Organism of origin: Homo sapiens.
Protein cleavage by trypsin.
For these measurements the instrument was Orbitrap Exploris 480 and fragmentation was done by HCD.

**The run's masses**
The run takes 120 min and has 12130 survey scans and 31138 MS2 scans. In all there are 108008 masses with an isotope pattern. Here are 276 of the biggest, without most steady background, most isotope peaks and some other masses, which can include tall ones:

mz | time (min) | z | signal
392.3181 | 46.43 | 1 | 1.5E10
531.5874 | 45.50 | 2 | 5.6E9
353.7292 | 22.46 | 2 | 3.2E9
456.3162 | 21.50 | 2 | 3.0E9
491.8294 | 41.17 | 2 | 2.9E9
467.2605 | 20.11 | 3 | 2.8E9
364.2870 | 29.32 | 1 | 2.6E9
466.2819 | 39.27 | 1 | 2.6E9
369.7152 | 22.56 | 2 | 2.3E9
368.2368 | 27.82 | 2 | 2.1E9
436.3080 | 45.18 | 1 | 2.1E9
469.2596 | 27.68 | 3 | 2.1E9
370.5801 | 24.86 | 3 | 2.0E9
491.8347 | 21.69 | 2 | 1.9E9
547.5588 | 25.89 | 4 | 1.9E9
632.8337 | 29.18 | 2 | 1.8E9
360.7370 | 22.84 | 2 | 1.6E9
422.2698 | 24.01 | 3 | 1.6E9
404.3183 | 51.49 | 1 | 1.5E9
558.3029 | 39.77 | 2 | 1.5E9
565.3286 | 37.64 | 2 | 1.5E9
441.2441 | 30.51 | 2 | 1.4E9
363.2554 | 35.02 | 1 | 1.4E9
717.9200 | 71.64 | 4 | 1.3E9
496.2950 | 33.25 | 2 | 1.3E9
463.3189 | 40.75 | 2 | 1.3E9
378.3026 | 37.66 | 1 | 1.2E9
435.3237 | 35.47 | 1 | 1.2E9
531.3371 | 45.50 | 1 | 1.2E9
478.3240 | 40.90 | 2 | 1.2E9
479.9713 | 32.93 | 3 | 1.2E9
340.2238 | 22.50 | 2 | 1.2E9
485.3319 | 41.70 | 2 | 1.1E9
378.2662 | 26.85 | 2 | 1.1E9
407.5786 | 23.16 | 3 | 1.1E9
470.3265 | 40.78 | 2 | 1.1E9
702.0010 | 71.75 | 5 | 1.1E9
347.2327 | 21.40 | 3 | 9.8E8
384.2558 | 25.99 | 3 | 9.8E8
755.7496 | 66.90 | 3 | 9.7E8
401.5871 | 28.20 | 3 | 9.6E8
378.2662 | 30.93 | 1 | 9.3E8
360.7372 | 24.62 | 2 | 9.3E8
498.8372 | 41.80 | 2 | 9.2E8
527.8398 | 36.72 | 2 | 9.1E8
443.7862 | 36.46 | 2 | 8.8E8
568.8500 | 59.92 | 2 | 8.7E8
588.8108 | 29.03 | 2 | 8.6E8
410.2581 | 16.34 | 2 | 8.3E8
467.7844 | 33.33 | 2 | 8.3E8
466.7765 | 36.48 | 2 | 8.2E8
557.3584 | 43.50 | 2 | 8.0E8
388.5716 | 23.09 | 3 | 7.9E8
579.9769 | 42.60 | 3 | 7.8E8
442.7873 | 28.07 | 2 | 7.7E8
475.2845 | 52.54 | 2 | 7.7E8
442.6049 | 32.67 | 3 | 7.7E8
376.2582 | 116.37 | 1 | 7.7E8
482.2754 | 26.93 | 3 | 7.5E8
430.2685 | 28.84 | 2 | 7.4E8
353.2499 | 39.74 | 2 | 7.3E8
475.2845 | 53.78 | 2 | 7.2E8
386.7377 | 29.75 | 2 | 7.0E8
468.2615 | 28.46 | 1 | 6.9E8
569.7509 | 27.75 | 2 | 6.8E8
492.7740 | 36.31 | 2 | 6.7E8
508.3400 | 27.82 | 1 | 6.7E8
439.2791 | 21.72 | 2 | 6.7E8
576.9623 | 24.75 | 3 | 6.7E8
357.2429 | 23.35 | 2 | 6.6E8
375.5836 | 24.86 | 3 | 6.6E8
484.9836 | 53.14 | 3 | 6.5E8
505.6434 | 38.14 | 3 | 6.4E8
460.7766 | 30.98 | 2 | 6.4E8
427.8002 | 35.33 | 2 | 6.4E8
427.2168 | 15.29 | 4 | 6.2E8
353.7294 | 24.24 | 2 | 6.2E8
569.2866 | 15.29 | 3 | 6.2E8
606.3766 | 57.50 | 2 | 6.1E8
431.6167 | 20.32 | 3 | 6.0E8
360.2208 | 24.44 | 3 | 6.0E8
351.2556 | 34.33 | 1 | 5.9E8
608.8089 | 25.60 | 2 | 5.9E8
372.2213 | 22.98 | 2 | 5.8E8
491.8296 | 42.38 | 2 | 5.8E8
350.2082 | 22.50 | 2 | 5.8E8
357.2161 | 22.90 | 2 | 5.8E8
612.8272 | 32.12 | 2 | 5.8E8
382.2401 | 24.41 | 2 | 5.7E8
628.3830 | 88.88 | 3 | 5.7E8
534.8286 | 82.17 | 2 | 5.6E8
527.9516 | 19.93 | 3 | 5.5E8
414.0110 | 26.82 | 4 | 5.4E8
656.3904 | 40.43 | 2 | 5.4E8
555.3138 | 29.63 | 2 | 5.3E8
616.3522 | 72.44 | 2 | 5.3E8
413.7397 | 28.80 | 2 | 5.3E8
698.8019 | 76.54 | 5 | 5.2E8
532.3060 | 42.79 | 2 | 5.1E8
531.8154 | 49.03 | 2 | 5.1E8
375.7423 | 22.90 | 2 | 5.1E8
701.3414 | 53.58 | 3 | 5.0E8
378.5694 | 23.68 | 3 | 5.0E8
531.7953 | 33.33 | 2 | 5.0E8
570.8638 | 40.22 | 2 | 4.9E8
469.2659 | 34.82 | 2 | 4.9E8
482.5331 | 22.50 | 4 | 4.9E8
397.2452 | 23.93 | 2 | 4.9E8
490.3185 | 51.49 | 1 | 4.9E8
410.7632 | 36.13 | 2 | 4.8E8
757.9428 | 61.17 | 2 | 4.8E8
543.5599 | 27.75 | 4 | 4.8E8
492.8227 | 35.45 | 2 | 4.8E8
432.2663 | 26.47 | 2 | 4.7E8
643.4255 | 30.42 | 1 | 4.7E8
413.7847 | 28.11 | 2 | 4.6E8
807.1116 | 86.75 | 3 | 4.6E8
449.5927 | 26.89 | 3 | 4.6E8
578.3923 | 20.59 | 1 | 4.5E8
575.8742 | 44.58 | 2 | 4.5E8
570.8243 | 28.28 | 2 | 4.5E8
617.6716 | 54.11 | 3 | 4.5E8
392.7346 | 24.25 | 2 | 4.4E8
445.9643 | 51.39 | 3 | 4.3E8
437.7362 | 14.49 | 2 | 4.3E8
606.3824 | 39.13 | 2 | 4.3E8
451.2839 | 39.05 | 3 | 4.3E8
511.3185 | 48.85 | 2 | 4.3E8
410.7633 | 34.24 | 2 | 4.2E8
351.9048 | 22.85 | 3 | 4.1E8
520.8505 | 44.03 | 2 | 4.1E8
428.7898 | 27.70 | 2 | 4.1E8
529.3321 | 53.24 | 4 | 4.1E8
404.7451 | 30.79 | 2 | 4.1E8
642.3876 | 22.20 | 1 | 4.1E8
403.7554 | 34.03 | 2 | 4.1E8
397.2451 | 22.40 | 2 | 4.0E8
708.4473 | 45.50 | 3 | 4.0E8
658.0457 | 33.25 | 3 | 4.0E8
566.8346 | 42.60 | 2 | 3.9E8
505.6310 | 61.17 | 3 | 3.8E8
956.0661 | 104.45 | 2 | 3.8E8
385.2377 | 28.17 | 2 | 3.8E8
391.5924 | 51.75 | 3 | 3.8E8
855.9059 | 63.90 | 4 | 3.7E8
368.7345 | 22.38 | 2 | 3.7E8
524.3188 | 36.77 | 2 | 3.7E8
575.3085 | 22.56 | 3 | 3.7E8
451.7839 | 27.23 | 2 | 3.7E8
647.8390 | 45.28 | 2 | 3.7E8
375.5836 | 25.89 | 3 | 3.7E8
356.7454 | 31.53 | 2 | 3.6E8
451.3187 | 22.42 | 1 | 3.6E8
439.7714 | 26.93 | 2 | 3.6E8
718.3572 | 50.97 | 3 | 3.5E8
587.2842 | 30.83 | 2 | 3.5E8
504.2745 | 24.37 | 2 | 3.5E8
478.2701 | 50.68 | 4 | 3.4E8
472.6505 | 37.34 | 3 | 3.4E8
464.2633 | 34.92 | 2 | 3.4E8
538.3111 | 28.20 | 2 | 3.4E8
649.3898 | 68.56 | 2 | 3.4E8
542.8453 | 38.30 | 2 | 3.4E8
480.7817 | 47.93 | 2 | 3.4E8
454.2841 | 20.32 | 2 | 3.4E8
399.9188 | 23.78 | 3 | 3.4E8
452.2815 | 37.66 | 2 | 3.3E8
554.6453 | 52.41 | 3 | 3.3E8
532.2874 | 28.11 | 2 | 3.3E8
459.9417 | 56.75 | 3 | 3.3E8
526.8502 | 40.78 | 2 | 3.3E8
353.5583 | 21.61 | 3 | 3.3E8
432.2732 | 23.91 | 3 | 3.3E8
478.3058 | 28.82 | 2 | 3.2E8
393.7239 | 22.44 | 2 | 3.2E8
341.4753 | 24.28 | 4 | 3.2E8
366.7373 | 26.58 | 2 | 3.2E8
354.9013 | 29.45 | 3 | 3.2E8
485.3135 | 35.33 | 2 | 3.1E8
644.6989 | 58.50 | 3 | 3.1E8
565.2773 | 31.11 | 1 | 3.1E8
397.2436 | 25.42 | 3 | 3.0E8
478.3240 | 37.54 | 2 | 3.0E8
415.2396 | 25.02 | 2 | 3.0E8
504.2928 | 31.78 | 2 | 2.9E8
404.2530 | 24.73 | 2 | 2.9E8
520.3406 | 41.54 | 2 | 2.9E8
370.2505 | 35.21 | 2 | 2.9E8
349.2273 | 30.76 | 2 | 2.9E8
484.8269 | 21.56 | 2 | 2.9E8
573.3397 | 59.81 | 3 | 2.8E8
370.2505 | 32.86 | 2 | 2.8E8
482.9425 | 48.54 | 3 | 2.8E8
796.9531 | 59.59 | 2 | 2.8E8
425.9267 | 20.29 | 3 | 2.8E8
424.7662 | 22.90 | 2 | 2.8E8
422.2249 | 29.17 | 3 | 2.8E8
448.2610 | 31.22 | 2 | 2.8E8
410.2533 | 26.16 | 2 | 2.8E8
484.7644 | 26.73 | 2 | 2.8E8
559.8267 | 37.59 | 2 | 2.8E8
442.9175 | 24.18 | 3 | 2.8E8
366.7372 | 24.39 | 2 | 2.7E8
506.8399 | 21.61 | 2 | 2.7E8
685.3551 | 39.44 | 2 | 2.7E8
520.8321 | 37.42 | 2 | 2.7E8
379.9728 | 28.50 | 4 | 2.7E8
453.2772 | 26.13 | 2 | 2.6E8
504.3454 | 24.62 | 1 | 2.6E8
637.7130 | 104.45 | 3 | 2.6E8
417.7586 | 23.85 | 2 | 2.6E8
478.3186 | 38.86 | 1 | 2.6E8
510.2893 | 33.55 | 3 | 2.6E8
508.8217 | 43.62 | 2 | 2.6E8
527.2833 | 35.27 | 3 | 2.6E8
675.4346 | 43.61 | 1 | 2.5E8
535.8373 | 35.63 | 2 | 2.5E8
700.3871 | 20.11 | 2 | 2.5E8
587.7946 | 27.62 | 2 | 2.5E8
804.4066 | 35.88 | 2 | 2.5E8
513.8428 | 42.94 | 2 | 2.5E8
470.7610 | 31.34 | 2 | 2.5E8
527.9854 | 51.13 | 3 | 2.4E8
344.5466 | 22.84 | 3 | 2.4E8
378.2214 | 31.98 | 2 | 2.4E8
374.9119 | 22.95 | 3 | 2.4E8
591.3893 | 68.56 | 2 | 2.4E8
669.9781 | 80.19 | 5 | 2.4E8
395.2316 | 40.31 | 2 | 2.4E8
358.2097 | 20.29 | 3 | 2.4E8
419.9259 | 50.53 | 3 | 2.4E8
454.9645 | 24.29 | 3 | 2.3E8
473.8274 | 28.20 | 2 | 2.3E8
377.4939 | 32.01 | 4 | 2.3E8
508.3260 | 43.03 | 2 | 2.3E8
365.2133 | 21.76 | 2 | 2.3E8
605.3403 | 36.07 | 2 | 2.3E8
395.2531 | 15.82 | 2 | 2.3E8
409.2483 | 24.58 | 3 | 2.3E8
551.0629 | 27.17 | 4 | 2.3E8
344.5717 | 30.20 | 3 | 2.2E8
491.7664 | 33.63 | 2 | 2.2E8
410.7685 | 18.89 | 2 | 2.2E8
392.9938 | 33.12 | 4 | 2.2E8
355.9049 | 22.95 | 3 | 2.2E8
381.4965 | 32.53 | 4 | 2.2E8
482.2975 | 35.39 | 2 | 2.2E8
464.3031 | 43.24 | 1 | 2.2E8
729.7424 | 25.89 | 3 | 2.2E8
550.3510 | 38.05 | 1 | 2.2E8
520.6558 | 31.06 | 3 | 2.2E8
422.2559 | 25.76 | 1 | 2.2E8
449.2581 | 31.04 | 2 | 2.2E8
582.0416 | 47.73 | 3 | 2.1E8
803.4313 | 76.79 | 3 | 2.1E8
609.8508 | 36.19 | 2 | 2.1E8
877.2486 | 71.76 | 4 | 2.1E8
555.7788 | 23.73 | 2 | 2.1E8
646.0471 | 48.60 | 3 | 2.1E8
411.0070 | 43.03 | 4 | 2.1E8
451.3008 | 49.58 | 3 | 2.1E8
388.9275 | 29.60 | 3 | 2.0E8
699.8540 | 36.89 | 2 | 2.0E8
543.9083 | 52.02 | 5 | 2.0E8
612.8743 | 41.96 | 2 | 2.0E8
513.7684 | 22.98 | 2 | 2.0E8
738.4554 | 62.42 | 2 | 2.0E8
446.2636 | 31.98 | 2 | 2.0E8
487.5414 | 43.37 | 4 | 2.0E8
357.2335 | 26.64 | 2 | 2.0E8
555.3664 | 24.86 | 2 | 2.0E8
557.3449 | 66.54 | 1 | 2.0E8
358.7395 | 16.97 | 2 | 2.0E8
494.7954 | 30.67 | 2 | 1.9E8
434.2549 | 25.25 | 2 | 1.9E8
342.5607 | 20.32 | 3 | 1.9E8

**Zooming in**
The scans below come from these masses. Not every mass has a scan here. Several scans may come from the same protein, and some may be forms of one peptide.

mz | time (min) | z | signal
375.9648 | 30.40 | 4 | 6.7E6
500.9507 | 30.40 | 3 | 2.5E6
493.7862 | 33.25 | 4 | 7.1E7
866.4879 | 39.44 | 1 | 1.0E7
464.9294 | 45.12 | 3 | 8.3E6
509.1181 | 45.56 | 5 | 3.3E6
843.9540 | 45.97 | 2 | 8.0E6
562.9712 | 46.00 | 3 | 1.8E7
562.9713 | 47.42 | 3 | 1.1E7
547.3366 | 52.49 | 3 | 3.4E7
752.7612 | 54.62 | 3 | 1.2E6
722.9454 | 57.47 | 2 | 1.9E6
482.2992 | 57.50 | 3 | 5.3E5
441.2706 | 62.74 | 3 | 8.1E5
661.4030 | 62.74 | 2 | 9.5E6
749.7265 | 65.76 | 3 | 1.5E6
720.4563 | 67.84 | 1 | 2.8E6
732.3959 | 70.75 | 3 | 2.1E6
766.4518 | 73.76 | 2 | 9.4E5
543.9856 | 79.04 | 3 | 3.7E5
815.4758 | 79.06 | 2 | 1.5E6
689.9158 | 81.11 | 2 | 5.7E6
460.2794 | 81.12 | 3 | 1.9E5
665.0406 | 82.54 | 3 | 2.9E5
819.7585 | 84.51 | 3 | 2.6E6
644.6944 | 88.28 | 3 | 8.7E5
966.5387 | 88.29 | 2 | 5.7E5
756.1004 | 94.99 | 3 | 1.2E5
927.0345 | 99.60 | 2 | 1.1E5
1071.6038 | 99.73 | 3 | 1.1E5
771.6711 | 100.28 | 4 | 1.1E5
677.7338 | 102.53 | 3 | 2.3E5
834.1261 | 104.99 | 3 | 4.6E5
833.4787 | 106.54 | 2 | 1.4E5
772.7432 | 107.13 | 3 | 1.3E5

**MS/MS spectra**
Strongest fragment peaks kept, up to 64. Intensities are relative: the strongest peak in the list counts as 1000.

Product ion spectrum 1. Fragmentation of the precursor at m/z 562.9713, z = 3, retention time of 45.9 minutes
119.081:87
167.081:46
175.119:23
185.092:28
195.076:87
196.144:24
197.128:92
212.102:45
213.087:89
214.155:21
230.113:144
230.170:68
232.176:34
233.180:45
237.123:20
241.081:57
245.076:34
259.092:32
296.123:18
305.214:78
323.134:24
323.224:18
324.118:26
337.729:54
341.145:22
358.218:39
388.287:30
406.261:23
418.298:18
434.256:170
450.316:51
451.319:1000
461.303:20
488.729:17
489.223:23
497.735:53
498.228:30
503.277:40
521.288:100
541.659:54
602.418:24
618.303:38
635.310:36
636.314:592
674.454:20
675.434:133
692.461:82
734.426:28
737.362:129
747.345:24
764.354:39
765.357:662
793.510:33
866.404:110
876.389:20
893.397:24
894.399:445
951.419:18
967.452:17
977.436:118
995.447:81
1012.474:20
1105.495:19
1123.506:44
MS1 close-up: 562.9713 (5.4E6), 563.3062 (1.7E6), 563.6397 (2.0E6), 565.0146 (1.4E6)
Putative peptide: [TMTpro]-ESDEETQIK[TMTpro] (0.99)
From: Apolipoprotein B-100 (APOB, P04114)
Fragment assignments: {"451.319": "y1", "765.357": "b4", "636.314": "b3", "894.399": "b5", "434.256": "b1", "230.113": "internal-TQ", "675.434": "y3-NH3", "737.362": "a4", "977.436": "b6-H2O", "866.404": "a5", "521.288": "b2", "692.461": "y3", "995.447": "b6", "305.214": "intact tag", "241.081": "internal-EE-H2O", "212.102": "internal-TQ-H2O", "1123.506": "b7", "503.277": "b2-H2O", "618.303": "b3-H2O", "245.076": "internal-DE", "793.510": "y4", "259.092": "internal-EE", "747.345": "b4-H2O", "406.261": "a1", "674.454": "y3-H2O", "876.389": "b5-H2O", "1105.495": "b7-H2O", "967.452": "a6"}

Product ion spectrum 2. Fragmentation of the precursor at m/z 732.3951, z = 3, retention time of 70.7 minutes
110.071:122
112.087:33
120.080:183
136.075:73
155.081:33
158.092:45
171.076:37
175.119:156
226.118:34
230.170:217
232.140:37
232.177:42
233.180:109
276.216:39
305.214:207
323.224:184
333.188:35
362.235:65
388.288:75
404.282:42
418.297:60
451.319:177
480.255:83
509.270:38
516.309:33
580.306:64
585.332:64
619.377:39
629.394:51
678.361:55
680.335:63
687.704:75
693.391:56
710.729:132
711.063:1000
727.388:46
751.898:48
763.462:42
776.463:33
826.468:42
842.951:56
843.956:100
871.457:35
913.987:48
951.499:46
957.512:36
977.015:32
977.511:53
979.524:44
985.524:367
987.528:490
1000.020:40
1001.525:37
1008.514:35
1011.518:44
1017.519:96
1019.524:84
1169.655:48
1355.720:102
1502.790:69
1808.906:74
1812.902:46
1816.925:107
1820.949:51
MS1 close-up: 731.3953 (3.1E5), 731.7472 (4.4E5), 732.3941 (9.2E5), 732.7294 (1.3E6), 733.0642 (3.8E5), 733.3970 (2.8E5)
Putative peptide: [TMTpro]-GM[Oxidation]ALFGEGK[TMTpro]AEFTGR (0.99)
From: Apolipoprotein B-100 (APOB, P04114)
Fragment assignments: {"711.063": "precursor-CH4SO+++", "305.214": "intact tag", "120.080": "imm F", "175.119": "y1", "1816.925": "y14-NH3", "1355.720": "y10", "843.956": "y13++", "480.255": "y4", "1502.790": "y11", "362.235": "b1", "580.306": "b3", "585.332": "y8++", "680.335": "y6", "693.391": "b4", "678.361": "y10++", "629.394": "b4-CH4SO", "1169.655": "y8", "751.898": "y11++", "158.092": "y1-NH3", "509.270": "b2", "232.140": "y2", "333.188": "y3", "1008.514": "b7-H2O", "516.309": "b3-CH4SO", "112.087": "imm R-NH3", "776.463": "b5-CH4SO"}

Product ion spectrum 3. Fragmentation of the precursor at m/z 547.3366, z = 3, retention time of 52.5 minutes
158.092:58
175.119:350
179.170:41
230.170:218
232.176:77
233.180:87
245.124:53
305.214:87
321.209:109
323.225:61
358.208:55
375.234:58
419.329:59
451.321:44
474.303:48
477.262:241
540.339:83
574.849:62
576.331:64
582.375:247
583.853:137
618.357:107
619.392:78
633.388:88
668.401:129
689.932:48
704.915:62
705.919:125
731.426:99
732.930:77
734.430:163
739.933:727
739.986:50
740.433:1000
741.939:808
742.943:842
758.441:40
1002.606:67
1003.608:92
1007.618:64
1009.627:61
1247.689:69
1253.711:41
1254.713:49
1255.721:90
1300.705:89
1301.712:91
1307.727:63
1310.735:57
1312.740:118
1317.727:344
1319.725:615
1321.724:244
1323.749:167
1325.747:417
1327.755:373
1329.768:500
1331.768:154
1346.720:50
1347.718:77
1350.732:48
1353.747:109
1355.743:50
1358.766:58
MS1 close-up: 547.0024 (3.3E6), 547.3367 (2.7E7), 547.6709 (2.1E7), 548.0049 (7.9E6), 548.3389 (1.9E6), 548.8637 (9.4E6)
Putative peptide: no peptide assigned

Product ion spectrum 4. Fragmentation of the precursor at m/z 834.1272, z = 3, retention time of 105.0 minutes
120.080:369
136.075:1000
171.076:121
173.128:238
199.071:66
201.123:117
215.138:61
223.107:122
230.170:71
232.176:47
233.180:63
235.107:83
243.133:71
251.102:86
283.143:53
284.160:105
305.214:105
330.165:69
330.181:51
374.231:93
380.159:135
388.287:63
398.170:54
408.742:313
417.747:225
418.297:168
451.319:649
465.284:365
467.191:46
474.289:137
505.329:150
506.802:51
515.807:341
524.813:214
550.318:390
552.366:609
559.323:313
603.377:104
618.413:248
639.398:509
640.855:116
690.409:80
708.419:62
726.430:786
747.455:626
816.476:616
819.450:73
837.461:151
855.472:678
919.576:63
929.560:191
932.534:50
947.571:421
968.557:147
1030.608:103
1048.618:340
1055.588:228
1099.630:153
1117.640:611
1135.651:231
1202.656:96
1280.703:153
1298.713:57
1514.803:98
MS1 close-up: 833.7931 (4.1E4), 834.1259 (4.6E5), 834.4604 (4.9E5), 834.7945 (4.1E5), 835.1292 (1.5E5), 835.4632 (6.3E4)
Putative peptide: [TMTpro]-LSLESLTSYFSIESSTK[TMTpro] (0.99)
From: Apolipoprotein B-100 (APOB, P04114)
Fragment assignments: {"136.075": "imm Y", "726.430": "y4", "855.472": "y5", "451.319": "y1", "747.455": "b4", "816.476": "b5-H2O", "1117.640": "b8-H2O", "552.366": "y2", "639.398": "y3", "947.571": "b6", "120.080": "imm F", "1048.618": "b7", "618.413": "b3", "173.128": "internal-SL-CO", "1135.651": "b8", "1055.588": "y7", "929.560": "b6-H2O", "418.297": "b1", "1280.703": "b9-H2O", "837.461": "y5-H2O", "505.329": "b2", "968.557": "y6", "380.159": "internal-SYF-H2O", "223.107": "internal-SY-CO", "201.123": "internal-SL", "305.214": "intact tag", "1030.608": "b7-H2O", "1514.803": "b11-H2O", "1202.656": "y8", "251.102": "internal-SY", "235.107": "internal-FS", "243.133": "internal-LE", "330.165": "internal-SLE", "919.576": "a6", "708.419": "y4-H2O", "215.138": "internal-LT", "1298.713": "b9", "398.170": "internal-SYF"}

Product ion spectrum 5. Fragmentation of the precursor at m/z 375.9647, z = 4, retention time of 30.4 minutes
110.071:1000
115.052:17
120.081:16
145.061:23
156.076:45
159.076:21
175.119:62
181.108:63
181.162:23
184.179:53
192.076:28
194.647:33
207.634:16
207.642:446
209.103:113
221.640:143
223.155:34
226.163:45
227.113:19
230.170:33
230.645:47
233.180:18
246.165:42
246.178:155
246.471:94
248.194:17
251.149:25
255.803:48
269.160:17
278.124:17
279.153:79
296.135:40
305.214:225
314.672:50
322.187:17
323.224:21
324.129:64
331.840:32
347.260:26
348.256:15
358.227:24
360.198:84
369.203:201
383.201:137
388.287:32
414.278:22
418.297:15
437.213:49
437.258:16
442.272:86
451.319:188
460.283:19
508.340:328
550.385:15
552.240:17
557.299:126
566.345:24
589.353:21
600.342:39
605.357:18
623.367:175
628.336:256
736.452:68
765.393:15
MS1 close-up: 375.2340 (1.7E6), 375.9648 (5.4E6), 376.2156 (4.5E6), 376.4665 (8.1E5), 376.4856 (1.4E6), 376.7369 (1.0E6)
Putative peptide: [TMTpro]-HDAHLN[Deamidated]GK[TMTpro] (0.99)
From: Apolipoprotein B-100 (APOB, P04114)
Fragment assignments: {"110.071": "imm H", "508.340": "y2", "628.336": "b3", "305.214": "intact tag", "451.319": "y1", "623.367": "y3", "221.640": "b1++", "383.201": "b4++", "557.299": "b2", "209.103": "internal-AH", "442.272": "b1", "279.153": "b2++", "736.452": "y4", "324.129": "internal-DAH", "181.108": "internal-AH-CO", "314.672": "b3++", "437.213": "internal-DAHL", "255.803": "b4+++", "226.163": "y1++", "600.342": "a3", "223.155": "internal-HL-CO", "331.840": "b6+++", "251.149": "internal-HL", "414.278": "a1", "605.357": "y3-H2O", "322.187": "internal-AHL", "437.258": "y5++", "765.393": "b4"}

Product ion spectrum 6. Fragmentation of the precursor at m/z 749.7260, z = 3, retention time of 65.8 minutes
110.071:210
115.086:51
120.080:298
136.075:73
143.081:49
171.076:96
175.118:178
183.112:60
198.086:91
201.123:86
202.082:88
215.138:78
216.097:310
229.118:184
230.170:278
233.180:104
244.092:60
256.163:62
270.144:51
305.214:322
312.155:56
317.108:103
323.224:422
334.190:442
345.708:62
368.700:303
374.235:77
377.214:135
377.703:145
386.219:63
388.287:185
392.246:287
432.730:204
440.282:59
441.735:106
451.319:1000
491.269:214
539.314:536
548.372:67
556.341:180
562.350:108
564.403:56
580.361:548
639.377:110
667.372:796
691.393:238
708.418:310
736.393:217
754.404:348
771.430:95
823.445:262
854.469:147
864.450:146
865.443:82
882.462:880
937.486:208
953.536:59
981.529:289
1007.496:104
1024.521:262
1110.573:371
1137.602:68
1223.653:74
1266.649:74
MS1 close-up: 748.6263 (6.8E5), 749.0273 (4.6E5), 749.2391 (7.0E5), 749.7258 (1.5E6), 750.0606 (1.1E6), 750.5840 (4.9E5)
Putative peptide: [TMTpro]-SFQSQVELSNDQEK[TMTpro] (0.99)
From: Apolipoprotein B-100 (APOB, P04114)
Fragment assignments: {"451.319": "y1", "882.462": "b5", "667.372": "b3", "580.361": "y2", "539.314": "b2", "1110.573": "b7", "754.404": "b4", "305.214": "intact tag", "216.097": "internal-QS", "708.418": "y3", "120.080": "imm F", "981.529": "b6", "392.246": "b1", "823.445": "y4", "1024.521": "y6", "691.393": "y3-NH3", "736.393": "b4-H2O", "937.486": "y5", "229.118": "internal-VE", "854.469": "a5", "864.450": "b5-H2O", "639.377": "a3", "562.350": "y2-H2O", "1007.496": "y6-NH3", "317.108": "internal-SND", "198.086": "internal-QS-H2O", "202.082": "internal-SN", "201.123": "internal-LS", "865.443": "b5-NH3", "1223.653": "b8", "1266.649": "y8", "1137.602": "y7", "345.708": "y3-H2O++", "183.112": "internal-LS-H2O", "244.092": "internal-DQ", "953.536": "a6"}

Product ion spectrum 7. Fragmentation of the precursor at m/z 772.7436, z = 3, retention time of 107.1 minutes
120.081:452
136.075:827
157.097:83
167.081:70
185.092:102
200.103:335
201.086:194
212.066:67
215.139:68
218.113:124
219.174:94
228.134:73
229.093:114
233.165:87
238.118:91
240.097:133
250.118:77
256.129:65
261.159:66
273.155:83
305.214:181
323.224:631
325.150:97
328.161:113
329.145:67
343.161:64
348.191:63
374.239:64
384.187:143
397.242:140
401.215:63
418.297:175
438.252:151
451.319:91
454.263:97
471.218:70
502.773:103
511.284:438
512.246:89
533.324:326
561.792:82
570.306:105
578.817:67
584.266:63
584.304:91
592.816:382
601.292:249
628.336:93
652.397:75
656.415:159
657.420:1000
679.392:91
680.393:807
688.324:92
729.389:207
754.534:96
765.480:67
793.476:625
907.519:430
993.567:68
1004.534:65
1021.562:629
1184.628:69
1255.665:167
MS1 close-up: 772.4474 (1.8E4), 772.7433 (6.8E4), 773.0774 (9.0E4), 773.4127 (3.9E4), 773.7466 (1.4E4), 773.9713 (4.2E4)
Putative peptide: [TMTpro]-IDFLNNYALFLSPSAQQA (0.99)
From: Apolipoprotein B-100 (APOB, P04114)
Fragment assignments: {"136.075": "imm Y", "680.393": "b3", "1021.562": "b6", "793.476": "b4", "120.081": "imm F", "907.519": "b5", "200.103": "y2-H2O", "533.324": "b2", "601.292": "y6", "201.086": "y2-NH3", "305.214": "intact tag", "418.297": "b1", "1255.665": "b8", "384.187": "internal-PSAQ", "218.113": "y2", "229.093": "internal-NN", "328.161": "y3-H2O", "185.092": "internal-SP", "688.324": "y7", "238.118": "internal-PSA-H2O", "512.246": "internal-PSAQQ", "233.165": "internal-FL-CO", "157.097": "internal-SP-CO", "652.397": "a3", "228.134": "internal-LN", "167.081": "internal-SP-H2O", "1184.628": "b7", "993.567": "a6", "329.145": "y3-NH3", "765.480": "a4", "261.159": "internal-FL", "256.129": "internal-PSA", "1004.534": "b6-NH3", "343.161": "internal-SPSA", "348.191": "internal-YAL", "584.266": "y6-NH3"}

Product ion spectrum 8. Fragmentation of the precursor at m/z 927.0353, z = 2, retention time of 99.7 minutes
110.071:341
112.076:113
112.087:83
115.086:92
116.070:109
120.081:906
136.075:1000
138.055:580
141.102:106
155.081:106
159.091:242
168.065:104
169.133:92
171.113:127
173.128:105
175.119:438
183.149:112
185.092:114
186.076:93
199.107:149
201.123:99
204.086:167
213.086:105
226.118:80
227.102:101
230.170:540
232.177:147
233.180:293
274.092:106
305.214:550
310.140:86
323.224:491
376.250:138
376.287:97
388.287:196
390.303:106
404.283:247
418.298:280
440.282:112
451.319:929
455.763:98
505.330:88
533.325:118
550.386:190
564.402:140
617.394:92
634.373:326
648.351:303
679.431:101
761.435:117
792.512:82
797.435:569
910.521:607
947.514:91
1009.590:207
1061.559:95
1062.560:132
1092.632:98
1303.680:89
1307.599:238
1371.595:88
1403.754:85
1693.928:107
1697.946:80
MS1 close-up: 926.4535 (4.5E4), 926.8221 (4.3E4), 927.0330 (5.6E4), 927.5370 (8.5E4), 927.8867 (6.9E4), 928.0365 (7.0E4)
Putative peptide: [TMTpro]-IDDIWNLEVK[TMTpro] (0.99)
From: Apolipoprotein B-100 (APOB, P04114)
Fragment assignments: {"451.319": "y1", "305.214": "intact tag", "648.351": "b3", "418.298": "b1", "159.091": "imm W", "550.386": "y2", "533.325": "b2", "761.435": "b4", "390.303": "a1", "679.431": "y3", "1092.632": "y6", "1061.559": "b6", "947.514": "b5", "1303.680": "b8", "505.330": "a2", "792.512": "y4"}

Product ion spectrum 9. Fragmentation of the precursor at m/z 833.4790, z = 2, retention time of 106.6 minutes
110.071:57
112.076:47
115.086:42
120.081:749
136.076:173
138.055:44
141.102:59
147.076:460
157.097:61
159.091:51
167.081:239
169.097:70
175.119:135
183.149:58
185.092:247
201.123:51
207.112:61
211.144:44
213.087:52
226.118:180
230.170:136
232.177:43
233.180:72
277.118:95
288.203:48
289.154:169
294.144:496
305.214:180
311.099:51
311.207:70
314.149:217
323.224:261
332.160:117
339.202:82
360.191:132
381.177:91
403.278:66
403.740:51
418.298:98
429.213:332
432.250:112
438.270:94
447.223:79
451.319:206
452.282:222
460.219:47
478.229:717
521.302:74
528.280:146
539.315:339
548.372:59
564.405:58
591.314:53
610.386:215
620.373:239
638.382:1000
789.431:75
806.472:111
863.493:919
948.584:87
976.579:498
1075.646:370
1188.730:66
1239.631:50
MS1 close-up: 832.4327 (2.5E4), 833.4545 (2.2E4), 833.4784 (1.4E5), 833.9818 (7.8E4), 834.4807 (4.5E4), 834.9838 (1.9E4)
Putative peptide: [TMTpro]-FSVPAGIVIPSFQ (0.99)
From: Apolipoprotein B-100 (APOB, P04114)
Fragment assignments: {"638.382": "b3", "863.493": "b6", "120.081": "imm F", "478.229": "y4", "976.579": "b7", "294.144": "y2", "147.076": "y1", "1075.646": "b8", "539.315": "b2", "185.092": "internal-PS", "620.373": "b3-H2O", "167.081": "internal-PS-H2O", "452.282": "b1", "314.149": "internal-PSF-H2O", "610.386": "a3", "226.118": "internal-PAG", "305.214": "intact tag", "332.160": "internal-PSF", "806.472": "b5", "277.118": "y2-NH3", "438.270": "internal-PAGIV", "381.177": "y3", "948.584": "a7", "339.202": "internal-PAGI", "521.302": "b2-H2O", "169.097": "internal-PA", "1188.730": "b9", "157.097": "internal-PS-CO", "141.102": "internal-PA-CO", "183.149": "internal-IP-CO", "591.314": "y5", "460.219": "y4-H2O", "211.144": "internal-IP"}

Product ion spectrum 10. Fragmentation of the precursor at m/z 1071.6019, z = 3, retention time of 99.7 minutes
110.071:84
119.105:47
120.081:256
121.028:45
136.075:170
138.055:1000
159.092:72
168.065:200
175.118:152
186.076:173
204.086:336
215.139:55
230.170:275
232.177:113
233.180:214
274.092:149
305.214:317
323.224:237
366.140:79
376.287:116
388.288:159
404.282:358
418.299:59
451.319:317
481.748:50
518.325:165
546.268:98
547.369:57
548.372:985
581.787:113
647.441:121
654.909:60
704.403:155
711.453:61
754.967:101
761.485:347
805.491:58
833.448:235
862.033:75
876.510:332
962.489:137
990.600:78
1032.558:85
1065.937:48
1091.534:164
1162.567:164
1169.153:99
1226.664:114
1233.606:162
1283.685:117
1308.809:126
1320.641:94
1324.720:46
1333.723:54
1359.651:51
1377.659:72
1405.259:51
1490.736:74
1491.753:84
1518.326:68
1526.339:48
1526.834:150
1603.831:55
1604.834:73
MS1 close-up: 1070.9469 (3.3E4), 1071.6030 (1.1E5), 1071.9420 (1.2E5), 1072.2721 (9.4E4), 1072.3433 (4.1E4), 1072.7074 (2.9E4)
Putative peptide: [TMTpro]-VNWEEEAASGLLTSLK[TMTpro]DNVPK[TMTpro] (0.99)
From: Apolipoprotein B-100 (APOB, P04114)
Fragment assignments: {"548.372": "y2", "404.282": "b1", "761.485": "y4", "876.510": "y5", "305.214": "intact tag", "451.319": "y1", "833.448": "b4", "518.325": "b2", "1162.567": "b7", "1091.534": "b6", "1233.606": "b8", "704.403": "b3", "962.489": "b5", "1308.809": "y6", "647.441": "y3", "1283.685": "b18++", "376.287": "a1", "1226.664": "b17++", "754.967": "y8++", "1169.153": "b16++", "1320.641": "b9", "1491.753": "b11 isotope", "990.600": "y13++", "862.033": "y10++", "1490.736": "b11", "1604.834": "b12 isotope", "159.092": "imm W", "1377.659": "b10", "711.453": "y7++", "654.909": "y6++", "805.491": "y9++", "215.139": "internal-LT", "1603.831": "b12", "1405.259": "y20++", "1359.651": "b10-H2O", "1065.937": "precursor-NH3+++"}

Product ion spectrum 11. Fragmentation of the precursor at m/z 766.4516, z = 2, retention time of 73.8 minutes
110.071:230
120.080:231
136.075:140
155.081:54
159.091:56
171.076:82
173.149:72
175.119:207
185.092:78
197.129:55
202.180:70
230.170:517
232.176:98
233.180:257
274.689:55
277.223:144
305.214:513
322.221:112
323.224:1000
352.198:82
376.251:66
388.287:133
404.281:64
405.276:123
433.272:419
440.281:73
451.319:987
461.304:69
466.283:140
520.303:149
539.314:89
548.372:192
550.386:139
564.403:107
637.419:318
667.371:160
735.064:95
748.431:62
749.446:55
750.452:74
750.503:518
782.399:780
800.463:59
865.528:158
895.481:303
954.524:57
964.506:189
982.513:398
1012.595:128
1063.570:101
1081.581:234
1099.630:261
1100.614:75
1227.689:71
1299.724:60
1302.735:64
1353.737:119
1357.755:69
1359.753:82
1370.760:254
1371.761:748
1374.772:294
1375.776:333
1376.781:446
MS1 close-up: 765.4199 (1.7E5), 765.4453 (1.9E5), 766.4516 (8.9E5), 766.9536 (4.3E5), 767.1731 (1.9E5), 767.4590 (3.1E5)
Putative peptide: [TMTpro]-QSFDLSVK[TMTpro] (0.99)
From: Apolipoprotein B-100 (APOB, P04114)
Fragment assignments: {"451.319": "y1", "782.399": "b4", "750.503": "y4", "305.214": "intact tag", "433.272": "b1", "982.513": "b6", "637.419": "y3", "895.481": "b5", "1099.630": "y7", "1081.581": "b7", "120.080": "imm F", "964.506": "b6-H2O", "667.371": "b3", "865.528": "y5", "520.303": "b2", "550.386": "y2", "1012.595": "y6", "405.276": "a1", "1063.570": "b7-H2O", "954.524": "a6"}

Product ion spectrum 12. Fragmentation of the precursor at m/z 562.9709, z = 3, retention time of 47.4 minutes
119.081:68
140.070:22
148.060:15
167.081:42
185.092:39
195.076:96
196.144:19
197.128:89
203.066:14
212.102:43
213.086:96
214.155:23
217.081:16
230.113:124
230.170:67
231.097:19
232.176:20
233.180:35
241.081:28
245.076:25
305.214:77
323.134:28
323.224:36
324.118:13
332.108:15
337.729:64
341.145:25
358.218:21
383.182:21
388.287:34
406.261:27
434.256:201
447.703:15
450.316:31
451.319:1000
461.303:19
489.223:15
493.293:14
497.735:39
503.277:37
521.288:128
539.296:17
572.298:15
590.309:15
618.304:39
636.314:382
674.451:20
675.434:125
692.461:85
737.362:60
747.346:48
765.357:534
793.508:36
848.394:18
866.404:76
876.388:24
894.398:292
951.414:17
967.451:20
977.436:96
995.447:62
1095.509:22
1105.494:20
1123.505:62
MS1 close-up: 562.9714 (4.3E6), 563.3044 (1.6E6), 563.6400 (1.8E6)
The same precursor as scan 1. Shared peaks include scan 1's b3, b4, b5, b6, b7, y1, y3 and y4.
Putative peptide: [TMTpro]-ESDEETQIK[TMTpro] (0.99)
From: Apolipoprotein B-100 (APOB, P04114)
Fragment assignments: {"451.319": "y1", "765.357": "b4", "636.314": "b3", "894.398": "b5", "434.256": "b1", "521.288": "b2", "675.434": "y3-NH3", "230.113": "internal-TQ", "213.086": "internal-ET-H2O", "977.436": "b6-H2O", "692.461": "y3", "305.214": "intact tag", "866.404": "a5", "995.447": "b6", "1123.505": "b7", "737.362": "a4", "747.346": "b4-H2O", "212.102": "internal-TQ-H2O", "618.304": "b3-H2O", "503.277": "b2-H2O", "793.508": "y4", "406.261": "a1", "245.076": "internal-DE", "876.388": "b5-H2O", "1095.509": "a7", "967.451": "a6", "674.451": "y3-H2O", "1105.494": "b7-H2O", "231.097": "internal-ET", "217.081": "internal-DE-CO", "332.108": "internal-SDE", "203.066": "internal-SD", "493.293": "a2"}

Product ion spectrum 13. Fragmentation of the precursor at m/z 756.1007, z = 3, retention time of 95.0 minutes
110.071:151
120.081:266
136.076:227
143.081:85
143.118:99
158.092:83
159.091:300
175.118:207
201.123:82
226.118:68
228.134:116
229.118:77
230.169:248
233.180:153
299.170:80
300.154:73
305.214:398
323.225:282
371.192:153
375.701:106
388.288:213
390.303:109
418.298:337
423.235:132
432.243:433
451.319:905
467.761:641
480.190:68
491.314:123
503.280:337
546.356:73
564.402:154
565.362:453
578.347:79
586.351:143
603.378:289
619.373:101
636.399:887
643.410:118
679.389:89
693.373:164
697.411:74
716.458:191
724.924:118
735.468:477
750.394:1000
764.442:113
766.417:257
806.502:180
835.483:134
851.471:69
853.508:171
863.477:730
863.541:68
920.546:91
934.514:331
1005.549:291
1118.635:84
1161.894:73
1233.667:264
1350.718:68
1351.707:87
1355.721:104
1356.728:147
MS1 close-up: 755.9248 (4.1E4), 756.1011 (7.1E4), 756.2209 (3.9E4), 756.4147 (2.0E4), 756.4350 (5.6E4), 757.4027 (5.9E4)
Putative peptide: [TMTpro]-SVSDGIAALDLNAVANK[TMTpro] (0.99)
From: Apolipoprotein B-100 (APOB, P04114)
Fragment assignments: {"750.394": "b5", "451.319": "y1", "636.399": "y3", "863.477": "b6", "735.468": "y4", "565.362": "y2", "305.214": "intact tag", "934.514": "b7", "1005.549": "b8", "1233.667": "b10", "806.502": "y5", "693.373": "b4", "371.192": "internal-AALD", "835.483": "a6", "491.314": "b2", "228.134": "internal-LN", "619.373": "y3-NH3", "920.546": "y6", "143.081": "internal-AA", "1118.635": "b9", "201.123": "internal-LD-CO", "299.170": "internal-LNA", "578.347": "b3", "229.118": "internal-LD", "300.154": "internal-ALD"}

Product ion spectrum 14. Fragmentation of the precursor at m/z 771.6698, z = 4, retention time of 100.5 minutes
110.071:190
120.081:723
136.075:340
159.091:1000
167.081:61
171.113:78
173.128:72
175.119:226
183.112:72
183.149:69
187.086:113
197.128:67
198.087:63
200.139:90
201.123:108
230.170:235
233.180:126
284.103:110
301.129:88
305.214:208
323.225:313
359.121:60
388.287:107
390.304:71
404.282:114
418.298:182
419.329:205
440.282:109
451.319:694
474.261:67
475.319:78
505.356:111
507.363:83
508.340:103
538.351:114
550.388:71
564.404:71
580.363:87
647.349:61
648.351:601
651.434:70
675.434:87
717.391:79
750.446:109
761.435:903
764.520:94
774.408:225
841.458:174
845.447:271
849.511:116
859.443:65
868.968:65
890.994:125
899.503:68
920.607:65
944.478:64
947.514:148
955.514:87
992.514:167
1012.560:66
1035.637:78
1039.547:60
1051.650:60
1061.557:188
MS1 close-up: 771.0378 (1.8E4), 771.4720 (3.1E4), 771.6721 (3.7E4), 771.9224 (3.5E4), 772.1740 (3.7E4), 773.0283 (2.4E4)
Compared with scan 8, the neutral mass is about 1230.59 Da heavier. Recurring here: scan 8's b1, b3, b4, b5 and b6.
Putative peptide: [TMTpro]-IDDIWNLEVK[TMTpro]E[Methyl]NFAGEATLQR (0.85)
From: Apolipoprotein B-100 (APOB, P04114)
Fragment assignments: {"159.091": "imm W", "761.435": "b4", "120.081": "imm F", "648.351": "b3", "845.447": "y8", "175.119": "y1", "774.408": "y7", "305.214": "intact tag", "1061.557": "b6", "418.298": "b1", "841.458": "y12++", "992.514": "y9", "947.514": "b5", "890.994": "y13++", "301.129": "internal-WN", "955.514": "y14++", "675.434": "internal-VK[TMTpro]E[Methyl]", "717.391": "y6", "390.304": "a1"}

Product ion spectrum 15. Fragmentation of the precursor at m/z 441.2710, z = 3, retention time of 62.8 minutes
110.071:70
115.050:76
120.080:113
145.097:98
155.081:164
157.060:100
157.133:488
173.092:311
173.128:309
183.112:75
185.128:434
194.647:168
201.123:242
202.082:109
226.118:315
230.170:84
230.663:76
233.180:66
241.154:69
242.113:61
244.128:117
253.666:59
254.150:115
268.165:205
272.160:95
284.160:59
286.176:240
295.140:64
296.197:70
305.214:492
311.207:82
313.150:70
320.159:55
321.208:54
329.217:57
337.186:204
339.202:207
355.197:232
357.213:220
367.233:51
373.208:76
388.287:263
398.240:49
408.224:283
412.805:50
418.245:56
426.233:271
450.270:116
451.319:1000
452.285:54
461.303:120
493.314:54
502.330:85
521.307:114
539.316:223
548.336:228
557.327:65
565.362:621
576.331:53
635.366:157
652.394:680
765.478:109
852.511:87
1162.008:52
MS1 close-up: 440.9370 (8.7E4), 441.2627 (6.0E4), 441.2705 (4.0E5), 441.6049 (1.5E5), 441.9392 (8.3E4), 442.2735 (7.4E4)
Putative peptide: LATALSLSNK[TMTpro] (0.99)
From: Apolipoprotein B-100 (APOB, P04114)
Fragment assignments: {"451.319": "y1", "652.394": "y3", "565.362": "y2", "305.214": "intact tag", "157.133": "a2", "185.128": "b2", "226.118": "internal-ATA-H2O", "173.092": "internal-AT", "173.128": "internal-LS-CO", "201.123": "internal-LS", "286.176": "b3", "548.336": "y2-NH3", "539.316": "b6-H2O", "357.213": "b4", "339.202": "b4-H2O", "268.165": "b3-H2O", "155.081": "internal-AT-H2O", "635.366": "y3-NH3", "244.128": "internal-ATA", "254.150": "internal-ALS-H2O", "202.082": "internal-SN", "765.478": "y4", "145.097": "internal-AT-CO", "272.160": "internal-ALS", "852.511": "y5", "373.208": "internal-TALS", "183.112": "internal-LS-H2O", "557.327": "b6", "329.217": "a4", "418.245": "y5-NH3++", "452.285": "b5-H2O"}

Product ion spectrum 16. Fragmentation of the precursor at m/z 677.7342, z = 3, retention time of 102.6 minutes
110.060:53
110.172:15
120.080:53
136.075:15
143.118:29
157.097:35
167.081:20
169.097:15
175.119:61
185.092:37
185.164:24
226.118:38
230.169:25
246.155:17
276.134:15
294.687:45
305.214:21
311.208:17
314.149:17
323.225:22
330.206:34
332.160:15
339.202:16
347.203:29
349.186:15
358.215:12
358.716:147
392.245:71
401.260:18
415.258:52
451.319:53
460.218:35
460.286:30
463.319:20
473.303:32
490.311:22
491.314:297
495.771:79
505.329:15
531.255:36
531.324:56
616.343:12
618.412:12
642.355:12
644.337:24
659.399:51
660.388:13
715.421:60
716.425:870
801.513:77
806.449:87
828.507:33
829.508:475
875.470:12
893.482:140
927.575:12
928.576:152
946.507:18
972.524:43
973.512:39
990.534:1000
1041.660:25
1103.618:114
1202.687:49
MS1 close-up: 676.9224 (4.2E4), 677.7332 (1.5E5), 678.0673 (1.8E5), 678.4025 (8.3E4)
Putative peptide: [TMTpro]-SVPAGIVIPSFQALTAR (0.99)
From: Apolipoprotein B-100 (APOB, P04114)
Fragment assignments: {"990.534": "y9", "716.425": "b5", "829.508": "b6", "491.314": "b2", "928.576": "b7", "893.482": "y8", "1103.618": "y10", "806.449": "y7", "495.771": "y9++", "801.513": "a6", "392.245": "b1", "175.119": "y1", "531.324": "y5", "120.080": "imm F", "659.399": "b4", "1202.687": "y11", "972.524": "y9-H2O", "973.512": "y9-NH3", "226.118": "internal-PAG", "185.092": "internal-PS", "531.255": "internal-PSFQA", "157.097": "internal-PS-CO", "460.218": "internal-PSFQ", "473.303": "b2-H2O", "460.286": "y4", "347.203": "y3", "1041.660": "b8", "644.337": "internal-PSFQAL", "305.214": "intact tag", "463.319": "a2", "167.081": "internal-PS-H2O", "314.149": "internal-PSF-H2O", "246.155": "y2", "339.202": "internal-PAGI", "169.097": "internal-PA", "332.160": "internal-PSF", "276.134": "internal-FQ", "875.470": "y8-H2O", "642.355": "y6-NH3"}

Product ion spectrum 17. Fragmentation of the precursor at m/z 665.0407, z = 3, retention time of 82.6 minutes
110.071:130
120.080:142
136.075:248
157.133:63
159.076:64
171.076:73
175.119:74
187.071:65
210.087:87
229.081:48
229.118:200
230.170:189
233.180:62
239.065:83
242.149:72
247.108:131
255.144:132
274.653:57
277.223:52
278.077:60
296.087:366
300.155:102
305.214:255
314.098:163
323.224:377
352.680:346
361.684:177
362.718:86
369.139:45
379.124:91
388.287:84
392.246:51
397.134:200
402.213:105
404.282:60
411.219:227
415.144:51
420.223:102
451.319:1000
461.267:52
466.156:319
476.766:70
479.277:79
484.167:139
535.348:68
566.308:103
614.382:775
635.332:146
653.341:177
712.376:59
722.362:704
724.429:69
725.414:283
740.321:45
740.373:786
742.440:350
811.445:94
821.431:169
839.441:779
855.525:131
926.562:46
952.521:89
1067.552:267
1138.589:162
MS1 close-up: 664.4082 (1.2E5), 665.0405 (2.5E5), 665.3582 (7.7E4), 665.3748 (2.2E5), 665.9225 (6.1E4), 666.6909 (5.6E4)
Putative peptide: [TMTpro]-SSSSSVIDALQYK[TMTpro] (0.99)
From: Apolipoprotein B-100 (APOB, P04114)
Fragment assignments: {"451.319": "y1", "740.373": "b5", "839.441": "b6", "614.382": "y2", "722.362": "b5-H2O", "742.440": "y3", "725.414": "y3-NH3", "1067.552": "b8", "305.214": "intact tag", "136.075": "imm Y", "229.118": "internal-ID", "653.341": "b4", "821.431": "b6-H2O", "1138.589": "b9", "635.332": "b4-H2O", "855.525": "y4", "566.308": "b3", "300.155": "internal-IDA", "811.445": "a6", "952.521": "b7", "479.277": "b2", "242.149": "internal-LQ", "724.429": "y3-H2O", "187.071": "internal-DA", "159.076": "internal-DA-CO", "712.376": "a5", "461.267": "b2-H2O", "392.246": "b1", "926.562": "y5"}

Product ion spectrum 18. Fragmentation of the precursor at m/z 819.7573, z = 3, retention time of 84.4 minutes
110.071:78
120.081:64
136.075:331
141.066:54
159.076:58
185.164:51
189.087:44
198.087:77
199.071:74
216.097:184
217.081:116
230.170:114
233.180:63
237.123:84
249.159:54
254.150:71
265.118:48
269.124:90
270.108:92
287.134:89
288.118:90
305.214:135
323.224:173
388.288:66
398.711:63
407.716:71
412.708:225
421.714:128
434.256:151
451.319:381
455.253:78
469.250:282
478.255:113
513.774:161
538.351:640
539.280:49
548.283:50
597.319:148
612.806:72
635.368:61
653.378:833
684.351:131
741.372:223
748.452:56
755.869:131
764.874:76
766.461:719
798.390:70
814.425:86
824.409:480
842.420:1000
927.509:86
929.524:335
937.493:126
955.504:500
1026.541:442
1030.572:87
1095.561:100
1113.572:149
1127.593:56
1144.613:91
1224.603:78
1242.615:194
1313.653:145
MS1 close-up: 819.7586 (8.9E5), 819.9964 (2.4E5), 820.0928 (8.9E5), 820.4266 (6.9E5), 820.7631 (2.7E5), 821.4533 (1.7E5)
Putative peptide: [TMTpro]-EYSGTIASEANTYLN[Deamidated]SK[TMTpro] (0.99)
From: Apolipoprotein B-100 (APOB, P04114)
Fragment assignments: {"842.420": "b5", "653.378": "y3", "766.461": "y4", "538.351": "y2", "955.504": "b6", "824.409": "b5-H2O", "1026.541": "b7", "451.319": "y1", "929.524": "y5", "136.075": "imm Y", "741.372": "b4", "1242.615": "b9", "216.097": "internal-NT", "434.256": "b1", "1113.572": "b8", "597.319": "b2", "1313.653": "b10", "305.214": "intact tag", "684.351": "b3", "937.493": "b6-H2O", "217.081": "internal-SE", "1095.561": "b8-H2O", "270.108": "internal-ASE-H2O", "1144.613": "y7", "269.124": "internal-ANT-H2O", "288.118": "internal-ASE", "287.134": "internal-ANT", "1030.572": "y6", "927.509": "a6", "814.425": "a5", "237.123": "internal-TY-CO", "1224.603": "b9-H2O", "198.087": "internal-NT-H2O", "199.071": "internal-SE-H2O", "635.368": "y3-H2O", "159.076": "internal-GT", "1127.593": "y7-NH3", "748.452": "y4-H2O", "141.066": "internal-GT-H2O", "265.118": "internal-TY", "189.087": "internal-SE-CO"}

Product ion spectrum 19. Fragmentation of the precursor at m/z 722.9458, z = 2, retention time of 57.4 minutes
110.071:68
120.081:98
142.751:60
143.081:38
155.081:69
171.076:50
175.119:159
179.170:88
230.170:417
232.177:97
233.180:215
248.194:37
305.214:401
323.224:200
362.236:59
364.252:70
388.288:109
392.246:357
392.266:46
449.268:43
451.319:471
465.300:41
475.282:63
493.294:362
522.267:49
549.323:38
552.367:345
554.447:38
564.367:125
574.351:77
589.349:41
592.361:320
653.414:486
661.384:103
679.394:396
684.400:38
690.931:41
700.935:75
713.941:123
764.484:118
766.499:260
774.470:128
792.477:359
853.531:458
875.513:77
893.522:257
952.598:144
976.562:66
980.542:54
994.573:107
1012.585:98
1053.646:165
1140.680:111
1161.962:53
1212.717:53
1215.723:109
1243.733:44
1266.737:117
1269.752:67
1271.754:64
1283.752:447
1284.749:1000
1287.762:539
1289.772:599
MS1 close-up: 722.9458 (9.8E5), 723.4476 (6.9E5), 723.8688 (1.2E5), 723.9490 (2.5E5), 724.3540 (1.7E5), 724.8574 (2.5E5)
Putative peptide: [TMTpro]-STVSLTTK[TMTpro] (0.99)
From: Apolipoprotein B-100 (APOB, P04114)
Fragment assignments: {"653.414": "y3", "451.319": "y1", "853.531": "y5", "305.214": "intact tag", "679.394": "b4", "493.294": "b2", "792.477": "b5", "392.246": "b1", "552.367": "y2", "592.361": "b3", "766.499": "y4", "893.522": "b6", "1053.646": "y7", "952.598": "y6", "774.470": "b5-H2O", "564.367": "a3", "713.941": "precursor-H2O++", "764.484": "a5", "994.573": "b7", "661.384": "b4-H2O", "875.513": "b6-H2O", "574.351": "b3-H2O", "364.252": "a1", "976.562": "b7-H2O", "475.282": "b2-H2O", "465.300": "a2"}

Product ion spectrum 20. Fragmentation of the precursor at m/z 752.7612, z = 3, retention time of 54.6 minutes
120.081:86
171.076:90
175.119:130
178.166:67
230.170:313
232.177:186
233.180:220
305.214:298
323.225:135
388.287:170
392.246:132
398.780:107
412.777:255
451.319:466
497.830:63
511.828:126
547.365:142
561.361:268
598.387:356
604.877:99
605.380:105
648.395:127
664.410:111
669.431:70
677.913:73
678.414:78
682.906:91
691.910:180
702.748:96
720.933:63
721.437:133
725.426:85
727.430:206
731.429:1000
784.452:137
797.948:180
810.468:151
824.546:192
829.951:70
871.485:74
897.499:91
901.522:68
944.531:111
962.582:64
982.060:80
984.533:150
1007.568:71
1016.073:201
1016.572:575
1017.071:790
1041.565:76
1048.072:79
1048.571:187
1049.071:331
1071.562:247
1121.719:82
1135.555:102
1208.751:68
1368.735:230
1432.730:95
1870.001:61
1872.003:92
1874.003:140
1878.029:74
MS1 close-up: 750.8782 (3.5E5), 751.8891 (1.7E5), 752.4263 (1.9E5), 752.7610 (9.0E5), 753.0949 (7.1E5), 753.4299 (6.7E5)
Putative peptide: [TMTpro]-SK[TMTpro]PTVSSSM[Oxidation]EFK[TMTpro] (0.99)
From: Apolipoprotein B-100 (APOB, P04114)
Fragment assignments: {"731.429": "precursor-CH4SO+++", "451.319": "y1", "598.387": "y2", "305.214": "intact tag", "561.361": "b5++", "412.777": "b2++", "1071.562": "y7-CH4SO", "1368.735": "y10-CH4SO", "727.430": "y3", "824.546": "b2", "691.910": "b8++", "810.468": "y4-CH4SO", "984.533": "y6-CH4SO", "392.246": "b1", "648.395": "b7++", "511.828": "b4++", "605.380": "b6++ isotope", "1135.555": "y7", "604.877": "b6++", "1432.730": "y10", "682.906": "b8-H2O++", "897.499": "y5-CH4SO", "120.081": "imm F", "1121.719": "b5", "829.951": "b10++", "1208.751": "b6"}

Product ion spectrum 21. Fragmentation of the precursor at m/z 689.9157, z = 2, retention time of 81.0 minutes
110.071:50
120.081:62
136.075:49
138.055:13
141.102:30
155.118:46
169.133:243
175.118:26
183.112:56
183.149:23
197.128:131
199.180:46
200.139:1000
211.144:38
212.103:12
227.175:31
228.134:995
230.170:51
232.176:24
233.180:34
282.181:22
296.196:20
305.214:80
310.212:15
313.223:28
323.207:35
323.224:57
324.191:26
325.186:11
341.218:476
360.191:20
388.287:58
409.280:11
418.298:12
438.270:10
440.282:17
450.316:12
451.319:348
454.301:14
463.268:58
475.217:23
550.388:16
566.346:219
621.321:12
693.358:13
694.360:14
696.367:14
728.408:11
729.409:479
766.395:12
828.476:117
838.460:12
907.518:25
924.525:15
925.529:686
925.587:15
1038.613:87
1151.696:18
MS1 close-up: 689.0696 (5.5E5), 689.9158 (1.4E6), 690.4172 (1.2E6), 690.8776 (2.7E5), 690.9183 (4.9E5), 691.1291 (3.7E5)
Putative peptide: NIILPVYDK[TMTpro] (0.99)
From: Apolipoprotein B-100 (APOB, P04114)
Fragment assignments: {"200.139": "a2", "228.134": "b2", "925.529": "y5", "729.409": "y3", "341.218": "b3", "451.319": "y1", "169.133": "internal-PV-CO", "566.346": "y2", "197.128": "internal-PV", "828.476": "y4", "1038.613": "y6", "305.214": "intact tag", "463.268": "y5++", "136.075": "imm Y", "199.180": "internal-II-CO", "211.144": "internal-LP", "323.207": "b3-H2O", "227.175": "internal-II", "313.223": "a3", "324.191": "b3-NH3", "907.518": "y5-H2O", "475.217": "internal-PVYD", "183.149": "internal-LP-CO", "360.191": "internal-PVY", "1151.696": "y7", "310.212": "internal-LPV", "454.301": "b4"}

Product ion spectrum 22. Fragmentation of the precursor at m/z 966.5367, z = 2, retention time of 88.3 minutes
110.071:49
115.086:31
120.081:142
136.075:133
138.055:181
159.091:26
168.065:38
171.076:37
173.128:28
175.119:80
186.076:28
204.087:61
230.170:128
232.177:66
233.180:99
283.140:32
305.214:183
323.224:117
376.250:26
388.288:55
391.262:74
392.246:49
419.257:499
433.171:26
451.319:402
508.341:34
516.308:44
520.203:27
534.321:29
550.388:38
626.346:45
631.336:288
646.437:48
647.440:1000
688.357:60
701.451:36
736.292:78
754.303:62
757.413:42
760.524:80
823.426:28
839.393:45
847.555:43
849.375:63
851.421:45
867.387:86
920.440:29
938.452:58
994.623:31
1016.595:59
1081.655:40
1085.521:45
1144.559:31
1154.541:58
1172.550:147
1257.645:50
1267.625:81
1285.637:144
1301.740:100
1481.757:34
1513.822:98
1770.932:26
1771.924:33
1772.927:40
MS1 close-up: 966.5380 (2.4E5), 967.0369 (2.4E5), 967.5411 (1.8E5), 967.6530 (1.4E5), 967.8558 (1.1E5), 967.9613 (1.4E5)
Putative peptide: [TMTpro]-NPN[Deamidated]GYSFSIPVK[TMTpro] (0.99)
From: Apolipoprotein B-100 (APOB, P04114)
Fragment assignments: {"647.440": "y3", "419.257": "b1", "451.319": "y1", "631.336": "b3", "305.214": "intact tag", "1172.550": "b8", "1285.637": "b9", "120.081": "imm F", "136.075": "imm Y", "1301.740": "y9", "1513.822": "y11", "1267.625": "b9-H2O", "760.524": "y4", "391.262": "a1", "688.357": "b4", "938.452": "b6", "1154.541": "b8-H2O", "1257.645": "a9", "1085.521": "b7", "851.421": "b5", "516.308": "b2", "847.555": "y5", "757.413": "y11++", "1081.655": "y7", "550.388": "y2", "1481.757": "b11", "994.623": "y6", "1144.559": "a8", "920.440": "b6-H2O", "823.426": "a5", "520.203": "internal-PN[Deamidated]GYS", "433.171": "internal-PN[Deamidated]GY"}

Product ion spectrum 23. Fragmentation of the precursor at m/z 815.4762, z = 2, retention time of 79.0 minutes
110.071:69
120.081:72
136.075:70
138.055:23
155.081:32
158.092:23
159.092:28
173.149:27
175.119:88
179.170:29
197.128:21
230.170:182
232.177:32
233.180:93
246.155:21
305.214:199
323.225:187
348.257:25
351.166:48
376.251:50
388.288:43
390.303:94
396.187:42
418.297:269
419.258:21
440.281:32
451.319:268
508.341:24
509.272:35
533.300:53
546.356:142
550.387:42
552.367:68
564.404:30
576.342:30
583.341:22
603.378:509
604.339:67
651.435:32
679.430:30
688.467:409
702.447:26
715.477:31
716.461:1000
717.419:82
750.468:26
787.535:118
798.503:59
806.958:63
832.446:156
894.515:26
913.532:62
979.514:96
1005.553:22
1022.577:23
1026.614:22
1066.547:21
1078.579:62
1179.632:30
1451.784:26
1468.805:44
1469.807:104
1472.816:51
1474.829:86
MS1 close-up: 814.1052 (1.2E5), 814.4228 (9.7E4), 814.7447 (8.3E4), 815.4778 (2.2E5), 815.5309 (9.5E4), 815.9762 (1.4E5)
Putative peptide: [TMTpro]-NNALDFVTK[TMTpro] (0.99)
From: Apolipoprotein B-100 (APOB, P04114)
Fragment assignments: {"451.319": "y1", "305.214": "intact tag", "832.446": "b5", "979.514": "b6", "717.419": "b4", "120.081": "imm F", "552.367": "y2", "604.339": "b3", "806.958": "precursor-NH3++", "913.532": "y5", "1078.579": "b7", "798.503": "y4", "533.300": "b2", "651.435": "y3", "576.342": "a3", "1179.632": "b8", "1026.614": "y6", "419.258": "b1"}

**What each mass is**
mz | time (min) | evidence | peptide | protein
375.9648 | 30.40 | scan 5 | [TMTpro]-HDAHLN[Deamidated]GK[TMTpro] | APOB
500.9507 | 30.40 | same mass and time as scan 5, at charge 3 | [TMTpro]-HDAHLN[Deamidated]GK[TMTpro] | APOB
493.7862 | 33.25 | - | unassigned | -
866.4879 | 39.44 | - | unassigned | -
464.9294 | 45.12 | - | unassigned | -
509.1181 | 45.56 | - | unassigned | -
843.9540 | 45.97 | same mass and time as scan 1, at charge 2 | [TMTpro]-ESDEETQIK[TMTpro] | APOB
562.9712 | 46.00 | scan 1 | [TMTpro]-ESDEETQIK[TMTpro] | APOB
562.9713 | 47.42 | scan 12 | [TMTpro]-ESDEETQIK[TMTpro] | APOB
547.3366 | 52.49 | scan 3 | unassigned | -
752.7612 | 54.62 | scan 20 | [TMTpro]-SK[TMTpro]PTVSSSM[Oxidation]EFK[TMTpro] | APOB
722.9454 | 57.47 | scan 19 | [TMTpro]-STVSLTTK[TMTpro] | APOB
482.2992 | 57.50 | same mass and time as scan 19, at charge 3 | [TMTpro]-STVSLTTK[TMTpro] | APOB
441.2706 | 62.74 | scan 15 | LATALSLSNK[TMTpro] | APOB
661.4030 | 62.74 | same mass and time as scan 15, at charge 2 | LATALSLSNK[TMTpro] | APOB
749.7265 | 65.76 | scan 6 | [TMTpro]-SFQSQVELSNDQEK[TMTpro] | APOB
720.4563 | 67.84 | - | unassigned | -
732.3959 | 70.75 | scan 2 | [TMTpro]-GM[Oxidation]ALFGEGK[TMTpro]AEFTGR | APOB
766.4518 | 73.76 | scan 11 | [TMTpro]-QSFDLSVK[TMTpro] | APOB
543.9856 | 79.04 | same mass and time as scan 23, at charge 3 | [TMTpro]-NNALDFVTK[TMTpro] | APOB
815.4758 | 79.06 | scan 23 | [TMTpro]-NNALDFVTK[TMTpro] | APOB
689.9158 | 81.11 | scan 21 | NIILPVYDK[TMTpro] | APOB
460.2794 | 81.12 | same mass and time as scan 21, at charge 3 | NIILPVYDK[TMTpro] | APOB
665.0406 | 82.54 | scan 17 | [TMTpro]-SSSSSVIDALQYK[TMTpro] | APOB
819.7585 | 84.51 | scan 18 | [TMTpro]-EYSGTIASEANTYLN[Deamidated]SK[TMTpro] | APOB
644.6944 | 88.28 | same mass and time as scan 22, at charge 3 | [TMTpro]-NPN[Deamidated]GYSFSIPVK[TMTpro] | APOB
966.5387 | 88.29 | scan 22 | [TMTpro]-NPN[Deamidated]GYSFSIPVK[TMTpro] | APOB
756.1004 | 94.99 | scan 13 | [TMTpro]-SVSDGIAALDLNAVANK[TMTpro] | APOB
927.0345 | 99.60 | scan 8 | [TMTpro]-IDDIWNLEVK[TMTpro] | APOB
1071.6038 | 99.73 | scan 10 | [TMTpro]-VNWEEEAASGLLTSLK[TMTpro]DNVPK[TMTpro] | APOB
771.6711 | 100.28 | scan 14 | [TMTpro]-IDDIWNLEVK[TMTpro]E[Methyl]NFAGEATLQR | APOB
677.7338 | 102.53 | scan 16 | [TMTpro]-SVPAGIVIPSFQALTAR | APOB
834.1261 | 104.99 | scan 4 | [TMTpro]-LSLESLTSYFSIESSTK[TMTpro] | APOB
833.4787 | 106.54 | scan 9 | [TMTpro]-FSVPAGIVIPSFQ | APOB
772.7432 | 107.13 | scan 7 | [TMTpro]-IDFLNNYALFLSPSAQQA | APOB

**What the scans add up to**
- Scans 1, 2, 4, 5, 6, 7, 8, 9, 10, 11, 12, 13, 14, 15, 16, 17, 18, 19, 20, 21, 22 and 23: 21 peptides of Apolipoprotein B-100 (APOB, P04114). These scans cover residues 3006-3028, 3068-3085, 3167-3174, 3213-3221, 3368-3380, 3395-3404, 3412-3419, 3450-3461, 3481-3497, 3508-3524, 3538-3558, 3643-3656, 3674-3682, 3713-3724, 3830-3846, 3869-3886 and 4047-4076 of its 4563 residues.